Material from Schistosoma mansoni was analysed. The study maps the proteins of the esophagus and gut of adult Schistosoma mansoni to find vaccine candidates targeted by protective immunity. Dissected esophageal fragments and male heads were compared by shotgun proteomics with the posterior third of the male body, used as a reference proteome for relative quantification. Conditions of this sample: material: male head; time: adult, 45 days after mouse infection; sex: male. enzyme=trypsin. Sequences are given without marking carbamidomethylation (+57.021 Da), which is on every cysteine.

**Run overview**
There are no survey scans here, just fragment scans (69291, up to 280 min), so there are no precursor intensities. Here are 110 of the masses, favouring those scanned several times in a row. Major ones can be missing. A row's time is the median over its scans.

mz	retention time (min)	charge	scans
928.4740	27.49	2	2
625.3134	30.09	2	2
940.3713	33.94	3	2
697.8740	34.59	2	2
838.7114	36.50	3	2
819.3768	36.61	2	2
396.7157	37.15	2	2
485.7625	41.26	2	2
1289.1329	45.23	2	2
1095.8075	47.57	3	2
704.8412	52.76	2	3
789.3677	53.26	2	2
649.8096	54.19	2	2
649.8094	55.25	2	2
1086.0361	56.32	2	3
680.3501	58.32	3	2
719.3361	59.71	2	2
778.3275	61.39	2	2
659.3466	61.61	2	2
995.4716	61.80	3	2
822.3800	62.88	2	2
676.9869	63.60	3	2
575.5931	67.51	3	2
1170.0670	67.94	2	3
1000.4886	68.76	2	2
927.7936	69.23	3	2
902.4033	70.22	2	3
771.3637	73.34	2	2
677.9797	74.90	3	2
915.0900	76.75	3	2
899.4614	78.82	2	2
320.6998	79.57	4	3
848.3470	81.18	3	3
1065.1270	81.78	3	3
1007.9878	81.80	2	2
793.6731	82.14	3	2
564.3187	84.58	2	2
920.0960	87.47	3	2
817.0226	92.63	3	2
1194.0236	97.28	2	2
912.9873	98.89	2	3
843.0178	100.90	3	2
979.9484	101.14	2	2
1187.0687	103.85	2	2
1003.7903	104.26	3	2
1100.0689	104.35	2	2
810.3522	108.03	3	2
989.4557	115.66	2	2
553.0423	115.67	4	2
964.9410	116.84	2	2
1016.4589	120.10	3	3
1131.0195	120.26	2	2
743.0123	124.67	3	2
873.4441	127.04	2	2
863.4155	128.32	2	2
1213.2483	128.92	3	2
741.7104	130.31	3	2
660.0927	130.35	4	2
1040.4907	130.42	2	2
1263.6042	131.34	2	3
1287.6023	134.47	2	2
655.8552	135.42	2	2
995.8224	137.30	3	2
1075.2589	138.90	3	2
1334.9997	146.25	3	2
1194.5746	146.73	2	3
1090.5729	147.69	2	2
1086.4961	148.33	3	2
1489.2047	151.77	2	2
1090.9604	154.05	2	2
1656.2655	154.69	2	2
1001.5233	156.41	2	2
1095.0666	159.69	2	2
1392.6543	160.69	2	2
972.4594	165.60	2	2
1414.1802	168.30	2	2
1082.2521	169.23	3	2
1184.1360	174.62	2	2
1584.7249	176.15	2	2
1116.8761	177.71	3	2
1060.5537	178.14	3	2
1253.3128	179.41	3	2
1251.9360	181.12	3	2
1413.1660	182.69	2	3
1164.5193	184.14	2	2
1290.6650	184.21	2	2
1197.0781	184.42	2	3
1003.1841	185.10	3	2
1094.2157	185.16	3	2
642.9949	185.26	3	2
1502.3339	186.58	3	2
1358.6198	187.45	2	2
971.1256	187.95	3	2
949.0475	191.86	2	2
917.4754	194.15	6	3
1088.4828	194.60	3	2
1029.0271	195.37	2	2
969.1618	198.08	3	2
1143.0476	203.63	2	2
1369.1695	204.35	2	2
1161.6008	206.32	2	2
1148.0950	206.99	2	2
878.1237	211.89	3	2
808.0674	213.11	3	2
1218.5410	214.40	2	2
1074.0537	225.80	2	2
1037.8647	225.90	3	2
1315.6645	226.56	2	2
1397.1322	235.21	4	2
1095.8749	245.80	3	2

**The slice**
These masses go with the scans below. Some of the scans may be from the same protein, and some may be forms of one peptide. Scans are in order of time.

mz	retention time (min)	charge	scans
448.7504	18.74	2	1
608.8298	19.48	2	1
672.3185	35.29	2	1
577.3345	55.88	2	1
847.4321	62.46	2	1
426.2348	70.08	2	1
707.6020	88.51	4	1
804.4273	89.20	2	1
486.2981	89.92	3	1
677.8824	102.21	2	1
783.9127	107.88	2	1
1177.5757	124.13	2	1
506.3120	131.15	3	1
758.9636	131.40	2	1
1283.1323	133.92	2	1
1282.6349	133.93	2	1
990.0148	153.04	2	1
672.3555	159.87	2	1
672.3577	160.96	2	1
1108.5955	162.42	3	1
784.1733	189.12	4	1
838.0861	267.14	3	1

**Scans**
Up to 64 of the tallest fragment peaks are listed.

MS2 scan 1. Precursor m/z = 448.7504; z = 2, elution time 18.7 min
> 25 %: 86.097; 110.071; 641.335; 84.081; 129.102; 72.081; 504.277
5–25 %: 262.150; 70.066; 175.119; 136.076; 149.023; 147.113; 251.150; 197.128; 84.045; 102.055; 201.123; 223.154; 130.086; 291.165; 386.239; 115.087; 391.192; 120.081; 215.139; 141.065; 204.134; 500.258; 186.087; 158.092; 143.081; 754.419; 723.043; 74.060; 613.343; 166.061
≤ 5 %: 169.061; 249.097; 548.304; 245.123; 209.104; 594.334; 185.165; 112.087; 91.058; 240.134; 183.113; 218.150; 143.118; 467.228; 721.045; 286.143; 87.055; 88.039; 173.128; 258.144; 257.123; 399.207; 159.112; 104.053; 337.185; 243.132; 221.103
Ranking:
* AALHLESR (99%)
Fragment matches: 84.045 = immonium E-H2O | 86.097 = immonium L/I | 102.055 = immonium E | 110.071 = immonium H | 112.087 = immonium R-NH3 | 115.087 = a2 | 143.081 = b2 | 158.092 = y1-NH3 | 175.119 = y1 | 215.139 = internal-LE-CO | 223.154 = internal-LH-CO | 243.132 = internal-LE | 245.123 = y2-NH3 | 251.150 = internal-LH | 262.150 = y2 | 391.192 = y3 | 467.228 = internal-HLES | 504.277 = y4 | 641.335 = y5 | 754.419 = y6

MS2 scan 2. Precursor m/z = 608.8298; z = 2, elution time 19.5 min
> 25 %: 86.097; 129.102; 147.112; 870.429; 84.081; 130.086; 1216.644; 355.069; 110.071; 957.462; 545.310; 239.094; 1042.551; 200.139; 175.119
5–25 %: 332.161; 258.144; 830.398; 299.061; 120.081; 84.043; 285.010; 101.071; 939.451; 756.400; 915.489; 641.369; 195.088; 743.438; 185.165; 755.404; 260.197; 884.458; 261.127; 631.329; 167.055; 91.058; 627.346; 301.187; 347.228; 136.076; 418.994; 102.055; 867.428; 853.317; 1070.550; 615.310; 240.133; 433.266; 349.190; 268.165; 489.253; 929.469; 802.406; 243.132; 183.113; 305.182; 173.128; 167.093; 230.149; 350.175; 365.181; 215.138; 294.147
Ranking:
* VLREEQDSIK (99%)
Fragment matches: 84.043 = immonium E-H2O | 84.081 = immonium K-NH3 | 86.097 = immonium L/I | 101.071 = immonium Q | 102.055 = immonium E | 129.102 = y1-H2O | 130.086 = y1-NH3 | 147.112 = y1 | 185.165 = a2 | 260.197 = y2 | 347.228 = y3 | 627.346 = b5 | 755.404 = b6 | 870.429 = b7 | 929.469 = a8 | 939.451 = b8-H2O | 957.462 = b8 | 1042.551 = a9 | 1070.550 = b9 | 1216.644 = prec

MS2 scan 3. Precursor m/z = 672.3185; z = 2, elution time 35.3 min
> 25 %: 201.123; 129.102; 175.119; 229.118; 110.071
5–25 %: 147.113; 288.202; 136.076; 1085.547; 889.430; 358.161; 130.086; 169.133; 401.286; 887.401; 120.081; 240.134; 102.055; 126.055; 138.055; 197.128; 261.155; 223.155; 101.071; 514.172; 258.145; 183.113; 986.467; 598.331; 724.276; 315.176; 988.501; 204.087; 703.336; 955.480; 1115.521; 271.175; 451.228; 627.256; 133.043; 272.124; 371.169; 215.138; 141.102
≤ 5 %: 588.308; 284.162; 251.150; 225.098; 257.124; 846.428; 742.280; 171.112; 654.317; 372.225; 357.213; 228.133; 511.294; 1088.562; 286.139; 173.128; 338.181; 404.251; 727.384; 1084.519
Ranking:
* DIEVCESHINK (99%)
Fragment matches: 102.055 = immonium E | 110.071 = immonium H | 129.102 = y1-H2O | 130.086 = y1-NH3 | 133.043 = immonium C(cam) | 147.113 = y1 | 201.123 = a2 | 229.118 = b2 | 261.155 = y2 | 338.181 = internal-SHI | 357.213 = y3-NH3 | 358.161 = b3 | 511.294 = y4 | 514.172 = internal-CESH | 598.331 = y5 | 887.401 = y7 | 986.467 = y8 | 1115.521 = y9

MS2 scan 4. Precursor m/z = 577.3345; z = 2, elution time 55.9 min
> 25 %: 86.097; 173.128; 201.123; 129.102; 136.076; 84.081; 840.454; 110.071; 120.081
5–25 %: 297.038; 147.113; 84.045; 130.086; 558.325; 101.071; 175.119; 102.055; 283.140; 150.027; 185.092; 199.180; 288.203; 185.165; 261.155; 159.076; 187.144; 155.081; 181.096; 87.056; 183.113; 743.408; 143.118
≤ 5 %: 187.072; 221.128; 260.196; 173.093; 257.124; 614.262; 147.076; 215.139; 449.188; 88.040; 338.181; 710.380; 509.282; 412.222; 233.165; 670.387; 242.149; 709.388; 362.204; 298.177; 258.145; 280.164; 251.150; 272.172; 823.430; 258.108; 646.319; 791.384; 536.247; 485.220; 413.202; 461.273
Ranking:
* TVIPGQPSLNK (99%)
Fragment matches: 84.045 = immonium Q-NH3 | 84.081 = immonium K-NH3 | 86.097 = immonium L/I | 87.056 = immonium N | 101.071 = immonium Q | 129.102 = y1-H2O | 130.086 = y1-NH3 | 147.113 = y1 | 155.081 = internal-PG | 173.128 = a2 | 183.113 = b2-H2O | 185.092 = internal-PS | 201.123 = b2 | 261.155 = y2 | 280.164 = internal-PSL-H2O | 283.140 = internal-PGQ | 298.177 = internal-PSL | 412.222 = y8-NH3++ | 461.273 = y4 | 558.325 = y5 | 743.408 = y7 | 823.430 = y8-NH3 | 840.454 = y8

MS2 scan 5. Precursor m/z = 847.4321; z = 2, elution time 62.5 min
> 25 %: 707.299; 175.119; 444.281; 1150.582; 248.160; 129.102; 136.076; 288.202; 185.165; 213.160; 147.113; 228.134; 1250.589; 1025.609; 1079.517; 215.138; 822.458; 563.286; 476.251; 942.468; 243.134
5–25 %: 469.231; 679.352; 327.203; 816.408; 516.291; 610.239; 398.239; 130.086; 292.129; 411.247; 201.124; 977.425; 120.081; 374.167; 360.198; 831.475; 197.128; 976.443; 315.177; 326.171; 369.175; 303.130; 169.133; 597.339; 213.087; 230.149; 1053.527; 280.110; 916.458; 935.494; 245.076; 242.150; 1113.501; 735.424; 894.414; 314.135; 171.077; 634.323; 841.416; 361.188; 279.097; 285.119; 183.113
Ranking:
* VLETTPHDELDPVTK (99%)
Fragment matches: 129.102 = y1-H2O | 130.086 = y1-NH3 | 147.113 = y1 | 185.165 = a2 | 213.160 = b2 | 230.149 = y2-H2O | 248.160 = y2 | 326.171 = internal-LDP | 444.281 = y4 | 707.299 = internal-PHDELD | 916.458 = y8 | 1053.527 = y9 | 1150.582 = y10 | 1250.589 = b11

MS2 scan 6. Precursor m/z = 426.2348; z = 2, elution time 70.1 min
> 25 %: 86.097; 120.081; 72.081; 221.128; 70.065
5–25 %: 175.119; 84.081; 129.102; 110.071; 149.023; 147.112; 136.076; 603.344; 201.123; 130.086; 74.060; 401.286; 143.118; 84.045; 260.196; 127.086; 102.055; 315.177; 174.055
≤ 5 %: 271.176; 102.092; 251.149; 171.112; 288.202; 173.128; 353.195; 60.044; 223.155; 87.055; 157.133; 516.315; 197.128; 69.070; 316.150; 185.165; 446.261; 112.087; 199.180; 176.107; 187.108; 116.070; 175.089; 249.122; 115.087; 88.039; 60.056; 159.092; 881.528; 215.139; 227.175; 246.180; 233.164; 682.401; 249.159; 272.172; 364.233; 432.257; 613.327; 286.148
Ranking:
* TFSDILR (99%)
Fragment matches: 60.044 = immonium S | 74.060 = a1 | 86.097 = immonium L/I | 88.039 = immonium D | 112.087 = immonium R-NH3 | 120.081 = immonium F | 175.119 = y1 | 199.180 = internal-IL-CO | 221.128 = a2 | 227.175 = internal-IL | 249.122 = b2 | 271.176 = y2-NH3 | 288.202 = y2 | 316.150 = internal-SDI | 401.286 = y3 | 516.315 = y4 | 603.344 = y5

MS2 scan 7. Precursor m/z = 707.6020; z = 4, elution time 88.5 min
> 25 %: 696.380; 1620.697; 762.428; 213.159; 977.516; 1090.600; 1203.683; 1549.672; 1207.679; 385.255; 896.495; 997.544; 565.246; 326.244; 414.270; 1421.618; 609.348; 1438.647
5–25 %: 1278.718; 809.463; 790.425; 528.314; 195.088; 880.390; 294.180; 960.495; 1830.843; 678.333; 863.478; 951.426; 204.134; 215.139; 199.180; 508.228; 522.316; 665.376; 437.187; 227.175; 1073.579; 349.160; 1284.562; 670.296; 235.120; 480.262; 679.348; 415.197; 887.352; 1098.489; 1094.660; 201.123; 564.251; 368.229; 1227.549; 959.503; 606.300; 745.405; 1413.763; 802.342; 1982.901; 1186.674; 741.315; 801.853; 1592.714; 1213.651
Ranking:
* HGNQAGISDAFEGHQAPITSISSHPLR (99%)
Fragment matches: 195.088 = b2 | 201.123 = internal-IS | 215.139 = internal-IT | 235.120 = internal-HP | 368.229 = y3-NH3 | 385.255 = y3 | 437.187 = b4 | 508.228 = b5 | 522.316 = y4 | 565.246 = b6 | 609.348 = y5 | 678.333 = b7 | 679.348 = y6-NH3 | 696.380 = y6 | 801.853 = b16-H2O++ | 802.342 = b16-NH3++ | 809.463 = y7 | 880.390 = b9 | 896.495 = y8 | 951.426 = b10 | 997.544 = y9 | 1098.489 = b11 | 1207.679 = y11 | 1227.549 = b12 | 1278.718 = y12 | 1284.562 = b13 | 1421.618 = b14 | 1549.672 = b15 | 1592.714 = a16 | 1620.697 = b16 | 1830.843 = b18

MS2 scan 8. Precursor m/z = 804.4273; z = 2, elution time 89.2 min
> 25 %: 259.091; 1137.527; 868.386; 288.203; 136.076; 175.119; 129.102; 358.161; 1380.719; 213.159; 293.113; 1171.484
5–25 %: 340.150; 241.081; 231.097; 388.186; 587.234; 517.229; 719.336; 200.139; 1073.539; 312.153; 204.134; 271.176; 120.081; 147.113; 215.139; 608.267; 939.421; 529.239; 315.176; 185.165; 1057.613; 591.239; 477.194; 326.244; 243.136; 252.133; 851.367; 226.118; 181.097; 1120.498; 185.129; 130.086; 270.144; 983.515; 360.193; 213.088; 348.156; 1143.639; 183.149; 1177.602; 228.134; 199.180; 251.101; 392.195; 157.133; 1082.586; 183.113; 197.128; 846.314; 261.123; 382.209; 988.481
Ranking:
* NIPPIHAVQTAFDGK (30%)
* another sequence or form (70%)
Fragment matches: 120.081 = immonium F | 129.102 = y1-H2O | 130.086 = y1-NH3 | 147.113 = y1 | 200.139 = a2 | 204.134 = y2 | 228.134 = b2 | 1073.539 = y10 | 1380.719 = y13

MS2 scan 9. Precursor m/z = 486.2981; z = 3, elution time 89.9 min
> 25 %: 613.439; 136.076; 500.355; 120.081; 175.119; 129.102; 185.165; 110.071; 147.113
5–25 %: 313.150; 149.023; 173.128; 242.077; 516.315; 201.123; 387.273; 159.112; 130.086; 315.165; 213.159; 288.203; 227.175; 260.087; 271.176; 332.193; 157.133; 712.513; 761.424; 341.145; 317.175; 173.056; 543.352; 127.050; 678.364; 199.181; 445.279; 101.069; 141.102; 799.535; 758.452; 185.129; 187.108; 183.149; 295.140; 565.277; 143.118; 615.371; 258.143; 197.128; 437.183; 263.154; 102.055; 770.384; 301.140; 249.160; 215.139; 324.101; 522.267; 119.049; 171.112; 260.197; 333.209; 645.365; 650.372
Ranking: no confident match

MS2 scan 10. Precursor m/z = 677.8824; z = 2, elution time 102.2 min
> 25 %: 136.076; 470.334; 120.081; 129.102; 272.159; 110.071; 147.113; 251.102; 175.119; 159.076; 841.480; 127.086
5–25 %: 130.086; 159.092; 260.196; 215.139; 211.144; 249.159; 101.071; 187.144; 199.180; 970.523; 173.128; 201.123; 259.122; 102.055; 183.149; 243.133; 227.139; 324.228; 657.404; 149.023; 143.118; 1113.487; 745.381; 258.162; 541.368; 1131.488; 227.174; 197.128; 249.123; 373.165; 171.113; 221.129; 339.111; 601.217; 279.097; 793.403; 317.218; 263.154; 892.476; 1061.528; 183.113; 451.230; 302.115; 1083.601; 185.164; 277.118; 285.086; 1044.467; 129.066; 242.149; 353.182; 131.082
Ranking:
* TGLLEGDQAPLLK (99%)
Fragment matches: 101.071 = immonium Q | 102.055 = immonium E | 129.102 = y1-H2O | 130.086 = y1-NH3 | 131.082 = a2 | 147.113 = y1 | 159.076 = b2 | 260.196 = y2 | 272.159 = b3 | 324.228 = internal-PLL | 470.334 = y4 | 541.368 = y5 | 841.480 = y8 | 970.523 = y9 | 1083.601 = y10

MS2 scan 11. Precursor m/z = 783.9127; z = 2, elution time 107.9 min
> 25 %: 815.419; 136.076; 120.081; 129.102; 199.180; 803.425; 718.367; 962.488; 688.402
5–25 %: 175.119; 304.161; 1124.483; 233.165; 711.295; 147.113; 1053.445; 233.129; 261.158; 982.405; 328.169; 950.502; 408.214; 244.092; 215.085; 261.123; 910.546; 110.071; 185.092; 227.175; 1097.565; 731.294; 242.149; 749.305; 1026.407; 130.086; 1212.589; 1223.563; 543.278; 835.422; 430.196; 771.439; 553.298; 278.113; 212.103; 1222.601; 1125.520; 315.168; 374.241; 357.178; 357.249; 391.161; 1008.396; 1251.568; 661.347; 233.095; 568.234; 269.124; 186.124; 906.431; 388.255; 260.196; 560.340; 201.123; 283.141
Ranking:
* FLQETLM[+15.9949]QTAGALK (99%)
Fragment matches: 120.081 = immonium F | 129.102 = y1-H2O | 130.086 = y1-NH3 | 147.113 = y1 | 233.165 = a2 | 260.196 = y2 | 261.158 = b2 | 388.255 = y4 | 560.340 = y6 | 688.402 = y7 | 771.439 = y8-CH4SO

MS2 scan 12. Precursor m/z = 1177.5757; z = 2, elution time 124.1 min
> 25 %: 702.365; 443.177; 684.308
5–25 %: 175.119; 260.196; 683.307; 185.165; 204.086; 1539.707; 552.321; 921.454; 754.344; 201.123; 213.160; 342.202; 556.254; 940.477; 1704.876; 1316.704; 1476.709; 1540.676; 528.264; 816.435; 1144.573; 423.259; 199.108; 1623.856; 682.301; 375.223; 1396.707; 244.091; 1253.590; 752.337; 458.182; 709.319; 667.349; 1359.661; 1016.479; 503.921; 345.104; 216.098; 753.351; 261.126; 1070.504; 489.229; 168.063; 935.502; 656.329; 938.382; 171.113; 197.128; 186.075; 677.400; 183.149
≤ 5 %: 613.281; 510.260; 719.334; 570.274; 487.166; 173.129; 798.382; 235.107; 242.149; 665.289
Ranking:
* VLEM[+15.9949]IDNEHLAEEIPTEDLK (90%)
Fragment matches: 185.165 = a2 | 213.160 = b2 | 260.196 = y2 | 342.202 = b3 | 375.223 = y3 | 443.177 = internal-PTED | 702.365 = y6 | 1144.573 = y10 | 1539.707 = b13

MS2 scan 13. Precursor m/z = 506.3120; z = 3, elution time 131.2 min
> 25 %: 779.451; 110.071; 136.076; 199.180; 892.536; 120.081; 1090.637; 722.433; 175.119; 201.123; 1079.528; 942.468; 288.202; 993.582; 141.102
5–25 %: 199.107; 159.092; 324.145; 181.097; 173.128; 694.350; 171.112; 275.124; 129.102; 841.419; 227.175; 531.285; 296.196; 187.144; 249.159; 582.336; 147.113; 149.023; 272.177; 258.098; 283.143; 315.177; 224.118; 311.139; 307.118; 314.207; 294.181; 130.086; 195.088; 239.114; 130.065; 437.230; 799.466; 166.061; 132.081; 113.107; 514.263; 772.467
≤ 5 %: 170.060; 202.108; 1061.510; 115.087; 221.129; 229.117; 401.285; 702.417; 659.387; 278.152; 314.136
Ranking:
* LLSLPTIGPSHLLR (99%)
Fragment matches: 110.071 = immonium H | 171.112 = internal-IG | 173.128 = internal-LS-CO | 175.119 = y1 | 181.097 = internal-PT-H2O | 199.107 = internal-PT | 199.180 = a2 | 201.123 = internal-LS | 227.175 = b2 | 288.202 = y2 | 296.196 = b3-H2O | 314.207 = b3 | 401.285 = y3 | 702.417 = y13++ | 722.433 = y6 | 779.451 = y7 | 993.582 = y9 | 1090.637 = y10

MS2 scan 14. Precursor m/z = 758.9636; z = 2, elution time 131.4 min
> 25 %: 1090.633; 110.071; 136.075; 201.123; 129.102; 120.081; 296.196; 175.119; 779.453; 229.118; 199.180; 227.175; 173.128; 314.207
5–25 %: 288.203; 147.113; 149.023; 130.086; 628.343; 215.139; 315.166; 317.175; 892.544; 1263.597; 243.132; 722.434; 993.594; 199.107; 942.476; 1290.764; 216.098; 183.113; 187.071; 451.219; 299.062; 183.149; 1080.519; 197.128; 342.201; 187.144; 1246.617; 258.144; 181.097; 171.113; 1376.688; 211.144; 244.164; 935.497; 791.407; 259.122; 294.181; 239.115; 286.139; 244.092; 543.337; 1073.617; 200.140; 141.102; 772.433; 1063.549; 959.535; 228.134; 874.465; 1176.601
The same neutral mass as scan 13, at another charge and at about the same time. Recurring here: that scan's b2, b3, y1, y2, y6, y7, y9 and y10.
Ranking:
* LLSLPTIGPSHLLR (99%)
Fragment matches: 110.071 = immonium H | 175.119 = y1 | 199.180 = a2 | 227.175 = b2 | 288.203 = y2 | 296.196 = b3-H2O | 314.207 = b3 | 722.434 = y6 | 779.453 = y7 | 892.544 = b9 | 993.594 = y9 | 1073.617 = y10-NH3 | 1090.633 = y10 | 1290.764 = y12

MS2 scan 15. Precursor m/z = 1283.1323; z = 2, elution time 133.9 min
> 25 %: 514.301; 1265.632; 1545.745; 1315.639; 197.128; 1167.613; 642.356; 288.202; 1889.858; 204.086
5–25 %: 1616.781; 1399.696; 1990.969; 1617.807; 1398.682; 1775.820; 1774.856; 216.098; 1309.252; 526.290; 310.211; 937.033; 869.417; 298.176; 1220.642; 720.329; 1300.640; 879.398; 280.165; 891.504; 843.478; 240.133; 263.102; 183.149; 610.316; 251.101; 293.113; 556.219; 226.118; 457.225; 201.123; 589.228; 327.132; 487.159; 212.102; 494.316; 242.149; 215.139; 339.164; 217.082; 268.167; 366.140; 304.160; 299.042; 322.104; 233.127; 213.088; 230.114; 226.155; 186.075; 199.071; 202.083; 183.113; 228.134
Ranking:
* VTPVLTDSAAFM[+15.9949]SENTEIQPEIR with an M+1 precursor (80%)
* another sequence or form (20%)
Fragment matches: 183.113 = b2-H2O | 201.123 = b2 | 212.102 = internal-SAA-H2O | 230.114 = internal-SAA | 280.165 = b3-H2O | 288.202 = y2 | 298.176 = b3 | 310.211 = internal-PVL | 514.301 = y4 | 642.356 = y5 | 1315.639 = y11 | 1398.682 = y12-CH4SO | 1399.696 = y12-CH4SO M+1 | 1545.745 = y13-CH4SO | 1616.781 = y14-CH4SO | 1774.856 = y16-CH4SO

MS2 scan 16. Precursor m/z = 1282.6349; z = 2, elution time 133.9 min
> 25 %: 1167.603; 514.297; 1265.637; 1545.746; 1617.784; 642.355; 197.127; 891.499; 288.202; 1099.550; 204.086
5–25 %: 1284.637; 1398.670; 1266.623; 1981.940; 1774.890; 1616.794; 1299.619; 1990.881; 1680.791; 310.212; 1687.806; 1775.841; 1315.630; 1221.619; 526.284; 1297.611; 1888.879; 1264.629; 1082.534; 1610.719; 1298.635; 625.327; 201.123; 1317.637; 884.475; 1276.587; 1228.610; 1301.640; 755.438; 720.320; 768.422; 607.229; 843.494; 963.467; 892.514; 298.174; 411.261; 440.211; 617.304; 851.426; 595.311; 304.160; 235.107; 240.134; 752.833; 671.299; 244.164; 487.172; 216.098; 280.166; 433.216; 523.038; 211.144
Ranking:
* VTPVLTDSAAFM[+15.9949]SENTEIQPEIR (90%)
Fragment matches: 201.123 = b2 | 280.166 = b3-H2O | 288.202 = y2 | 298.174 = b3 | 310.212 = internal-PVL | 411.261 = internal-TPVL | 514.297 = y4 | 526.284 = internal-PVLTD | 625.327 = y5-NH3 | 642.355 = y5 | 755.438 = y6 | 884.475 = b9 | 1082.534 = y9-NH3 | 1228.610 = y10 | 1545.746 = y13-CH4SO | 1616.794 = y14-CH4SO

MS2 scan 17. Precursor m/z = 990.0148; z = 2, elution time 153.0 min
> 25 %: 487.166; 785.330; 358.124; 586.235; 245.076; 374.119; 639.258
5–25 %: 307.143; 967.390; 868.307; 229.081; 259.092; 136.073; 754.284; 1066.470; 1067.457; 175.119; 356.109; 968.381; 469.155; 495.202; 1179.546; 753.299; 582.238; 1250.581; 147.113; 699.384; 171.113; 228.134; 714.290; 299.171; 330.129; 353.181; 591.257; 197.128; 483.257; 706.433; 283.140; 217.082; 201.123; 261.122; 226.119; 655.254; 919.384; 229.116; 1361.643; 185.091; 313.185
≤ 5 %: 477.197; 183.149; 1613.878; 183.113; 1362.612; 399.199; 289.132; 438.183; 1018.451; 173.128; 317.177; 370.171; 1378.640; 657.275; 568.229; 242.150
Ranking: none found

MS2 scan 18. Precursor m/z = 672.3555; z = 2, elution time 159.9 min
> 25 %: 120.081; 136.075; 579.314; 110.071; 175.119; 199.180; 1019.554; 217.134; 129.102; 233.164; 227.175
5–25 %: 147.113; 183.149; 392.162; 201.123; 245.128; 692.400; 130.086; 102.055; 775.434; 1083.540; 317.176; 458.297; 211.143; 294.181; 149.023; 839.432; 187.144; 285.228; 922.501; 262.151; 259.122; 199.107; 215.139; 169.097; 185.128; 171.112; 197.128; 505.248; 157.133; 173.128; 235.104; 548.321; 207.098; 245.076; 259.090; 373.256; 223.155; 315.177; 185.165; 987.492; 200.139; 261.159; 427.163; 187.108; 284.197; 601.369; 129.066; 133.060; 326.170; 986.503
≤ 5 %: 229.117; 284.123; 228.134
Ranking:
* LFPFM[+15.9949]LPSTFK (99%)
Fragment matches: 120.081 = immonium F | 129.102 = y1-H2O | 130.086 = y1-NH3 | 147.113 = y1 | 233.164 = a2 | 261.159 = b2 | 294.181 = y2 | 392.162 = internal-PFM[+15.9949] | 505.248 = internal-PFM[+15.9949]L | 579.314 = y5 | 692.400 = y6 | 775.434 = y7-CH4SO | 839.432 = y7 | 922.501 = y8-CH4SO | 986.503 = y8 | 1019.554 = y9-CH4SO | 1083.540 = y9

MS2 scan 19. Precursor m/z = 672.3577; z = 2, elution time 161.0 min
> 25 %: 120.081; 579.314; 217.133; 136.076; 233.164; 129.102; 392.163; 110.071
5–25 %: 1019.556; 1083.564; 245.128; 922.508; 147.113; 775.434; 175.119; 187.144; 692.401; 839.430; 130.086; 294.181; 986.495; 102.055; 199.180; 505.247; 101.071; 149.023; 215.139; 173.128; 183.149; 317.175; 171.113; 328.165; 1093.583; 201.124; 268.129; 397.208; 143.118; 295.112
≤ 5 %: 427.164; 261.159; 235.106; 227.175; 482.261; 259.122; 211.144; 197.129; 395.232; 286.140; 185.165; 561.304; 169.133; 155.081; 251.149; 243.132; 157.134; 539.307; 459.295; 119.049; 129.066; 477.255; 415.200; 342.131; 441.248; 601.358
Same precursor as scan 18. Shared peaks include that scan's b2, y1, y2, y5, y6, y7, y8 and y9.
Ranking:
* LFPFM[+15.9949]LPSTFK (99%)
Fragment matches: 120.081 = immonium F | 129.102 = y1-H2O | 130.086 = y1-NH3 | 147.113 = y1 | 183.149 = internal-LP-CO | 211.144 = internal-LP | 217.133 = internal-FP-CO | 233.164 = a2 | 245.128 = internal-FP | 261.159 = b2 | 268.129 = internal-PST-H2O | 286.140 = internal-PST | 294.181 = y2 | 295.112 = internal-FM[+15.9949] | 392.163 = internal-PFM[+15.9949] | 395.232 = y3 | 482.261 = y4 | 505.247 = internal-PFM[+15.9949]L | 561.304 = y5-H2O | 579.314 = y5 | 692.401 = y6 | 775.434 = y7-CH4SO | 839.430 = y7 | 922.508 = y8-CH4SO | 986.495 = y8 | 1019.556 = y9-CH4SO | 1083.564 = y9

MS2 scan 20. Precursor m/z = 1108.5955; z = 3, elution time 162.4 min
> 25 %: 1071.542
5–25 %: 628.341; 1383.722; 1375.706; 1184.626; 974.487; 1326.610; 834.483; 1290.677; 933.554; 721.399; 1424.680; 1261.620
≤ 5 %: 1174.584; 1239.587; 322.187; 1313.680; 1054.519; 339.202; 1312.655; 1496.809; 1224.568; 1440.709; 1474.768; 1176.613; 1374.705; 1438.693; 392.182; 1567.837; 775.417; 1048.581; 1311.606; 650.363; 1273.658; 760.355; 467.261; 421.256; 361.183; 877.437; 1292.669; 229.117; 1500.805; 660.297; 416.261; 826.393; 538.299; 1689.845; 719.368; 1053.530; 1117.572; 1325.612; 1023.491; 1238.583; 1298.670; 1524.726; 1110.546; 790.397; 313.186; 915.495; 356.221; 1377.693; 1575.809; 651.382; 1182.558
Ranking:
* ALHVTQALVDQNPLQQAIAQLPPSASSEAVAR (99%)
Fragment matches: 313.186 = internal-QAL | 322.187 = b3 | 339.202 = internal-PLQ | 416.261 = y4 | 421.256 = b4 | 467.261 = internal-PLQQ | 538.299 = internal-PLQQA | 650.363 = b6 | 651.382 = internal-PLQQAI | 719.368 = y7 | 721.399 = b7 | 775.417 = y16-H2O++ | 790.397 = y8 | 834.483 = b8 | 877.437 = y9 | 933.554 = b9 | 974.487 = y10 | 1048.581 = b10 | 1053.530 = y11-H2O | 1054.519 = y11-NH3 | 1071.542 = y11 | 1184.626 = y12 | 1273.658 = b12-NH3 | 1290.677 = b12 | 1383.722 = y14 | 1496.809 = y15 | 1500.805 = b14 | 1567.837 = y16
Looks chimeric with: DLYANTVLSGGTTM[+15.9949]FPGIADR (2+), giving 229.117 = b2 | 361.183 = y3 | 392.182 = b3 | 628.341 = y6 | 1023.491 = y9 | 1238.583 = y12 | 1325.612 = y13 | 1438.693 = y14

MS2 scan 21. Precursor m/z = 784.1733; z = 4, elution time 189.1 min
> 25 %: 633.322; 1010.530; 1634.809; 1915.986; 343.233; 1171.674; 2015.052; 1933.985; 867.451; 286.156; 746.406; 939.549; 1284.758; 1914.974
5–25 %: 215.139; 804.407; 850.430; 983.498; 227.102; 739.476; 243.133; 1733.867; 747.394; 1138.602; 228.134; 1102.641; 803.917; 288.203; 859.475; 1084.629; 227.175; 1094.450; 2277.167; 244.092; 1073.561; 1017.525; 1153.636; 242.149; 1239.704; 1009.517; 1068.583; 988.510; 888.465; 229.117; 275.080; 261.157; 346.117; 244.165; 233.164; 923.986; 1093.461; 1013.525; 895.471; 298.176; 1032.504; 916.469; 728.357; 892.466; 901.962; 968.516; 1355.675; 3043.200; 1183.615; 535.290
Ranking:
* VLDEDRDGKIELNHVLSVIELLGSENVK (90%)
Fragment matches: 633.322 = y6 | 728.357 = b6 | 746.406 = y7 | 859.475 = y8 | 867.451 = b15++ | 923.986 = b16++ | 1073.561 = b19++ | 1634.809 = b14 | 1733.867 = b15 | 1915.986 = b17-H2O | 1933.985 = b17 | 2015.052 = b18-H2O

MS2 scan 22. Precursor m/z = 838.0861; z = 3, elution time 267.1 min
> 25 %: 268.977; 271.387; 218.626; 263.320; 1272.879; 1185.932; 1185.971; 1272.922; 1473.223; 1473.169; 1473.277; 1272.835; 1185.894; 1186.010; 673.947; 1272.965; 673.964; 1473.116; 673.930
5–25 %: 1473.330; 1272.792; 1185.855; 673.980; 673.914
Ranking: no confident match

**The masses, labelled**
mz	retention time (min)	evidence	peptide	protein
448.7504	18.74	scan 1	AALHLESR	Mitochondrial proton/calcium exchanger protein (A0A5K4F3M2)
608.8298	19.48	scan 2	VLREEQDSIK	Mitochondrial proton/calcium exchanger protein (A0A5K4F3M2)
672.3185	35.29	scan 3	DIEVCESHINK	Mitochondrial proton/calcium exchanger protein (A0A5K4F3M2)
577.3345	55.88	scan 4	TVIPGQPSLNK	Putative cytoplasmic dynein intermediate chain 2, (Dhic-2) (G4VPU8)
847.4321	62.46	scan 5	VLETTPHDELDPVTK	Mitochondrial proton/calcium exchanger protein (A0A5K4F3M2)
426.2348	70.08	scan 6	TFSDILR	Mitochondrial proton/calcium exchanger protein (A0A5K4F3M2)
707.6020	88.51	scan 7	HGNQAGISDAFEGHQAPITSISSHPLR	Putative cytoplasmic dynein intermediate chain 2, (Dhic-2) (G4VPU8)
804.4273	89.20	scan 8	NIPPIHAVQTAFDGK (only a guess)	Mitochondrial proton/calcium exchanger protein (A0A5K4F3M2), if the peptide is right
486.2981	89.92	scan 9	not assigned	-
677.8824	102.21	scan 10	TGLLEGDQAPLLK	Mitochondrial proton/calcium exchanger protein (A0A5K4F3M2)
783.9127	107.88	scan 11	FLQETLM[+15.9949]QTAGALK	Mitochondrial proton/calcium exchanger protein (A0A5K4F3M2)
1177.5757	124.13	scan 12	VLEM[+15.9949]IDNEHLAEEIPTEDLK	Mitochondrial proton/calcium exchanger protein (A0A5K4F3M2)
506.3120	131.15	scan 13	LLSLPTIGPSHLLR	Mitochondrial proton/calcium exchanger protein (A0A5K4F3M2)
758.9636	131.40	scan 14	LLSLPTIGPSHLLR	Mitochondrial proton/calcium exchanger protein (A0A5K4F3M2)
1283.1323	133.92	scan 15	VTPVLTDSAAFM[+15.9949]SENTEIQPEIR with an M+1 precursor (uncertain)	Mitochondrial proton/calcium exchanger protein (A0A5K4F3M2), if the peptide is right
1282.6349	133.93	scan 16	VTPVLTDSAAFM[+15.9949]SENTEIQPEIR	Mitochondrial proton/calcium exchanger protein (A0A5K4F3M2)
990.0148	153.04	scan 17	not assigned	-
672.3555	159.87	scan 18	LFPFM[+15.9949]LPSTFK	Mitochondrial proton/calcium exchanger protein (A0A5K4F3M2)
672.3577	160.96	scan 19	LFPFM[+15.9949]LPSTFK	Mitochondrial proton/calcium exchanger protein (A0A5K4F3M2)
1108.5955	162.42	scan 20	ALHVTQALVDQNPLQQAIAQLPPSASSEAVAR	Mitochondrial proton/calcium exchanger protein (A0A5K4F3M2)
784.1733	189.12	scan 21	VLDEDRDGKIELNHVLSVIELLGSENVK	Mitochondrial proton/calcium exchanger protein (A0A5K4F3M2)
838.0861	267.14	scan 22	not assigned	-

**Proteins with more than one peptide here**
- Scans 1, 2, 3, 5, 6, 10, 11, 12, 13, 14, 16, 18, 19, 20 and 21: 13 peptides of Mitochondrial proton/calcium exchanger protein (A0A5K4F3M2). These scans cover residues 178-184, 207-217, 239-252, 309-322, 397-443, 446-455, 476-488, 498-520, 626-633, 658-668, 717-744 and 753-772 of its 790 residues. Scans 8 and 15 may belong here too.
- Scans 4 and 7: 2 peptides of Putative cytoplasmic dynein intermediate chain 2, (Dhic-2) (G4VPU8). These scans cover residues 472-498 and 575-585 of its 659 residues.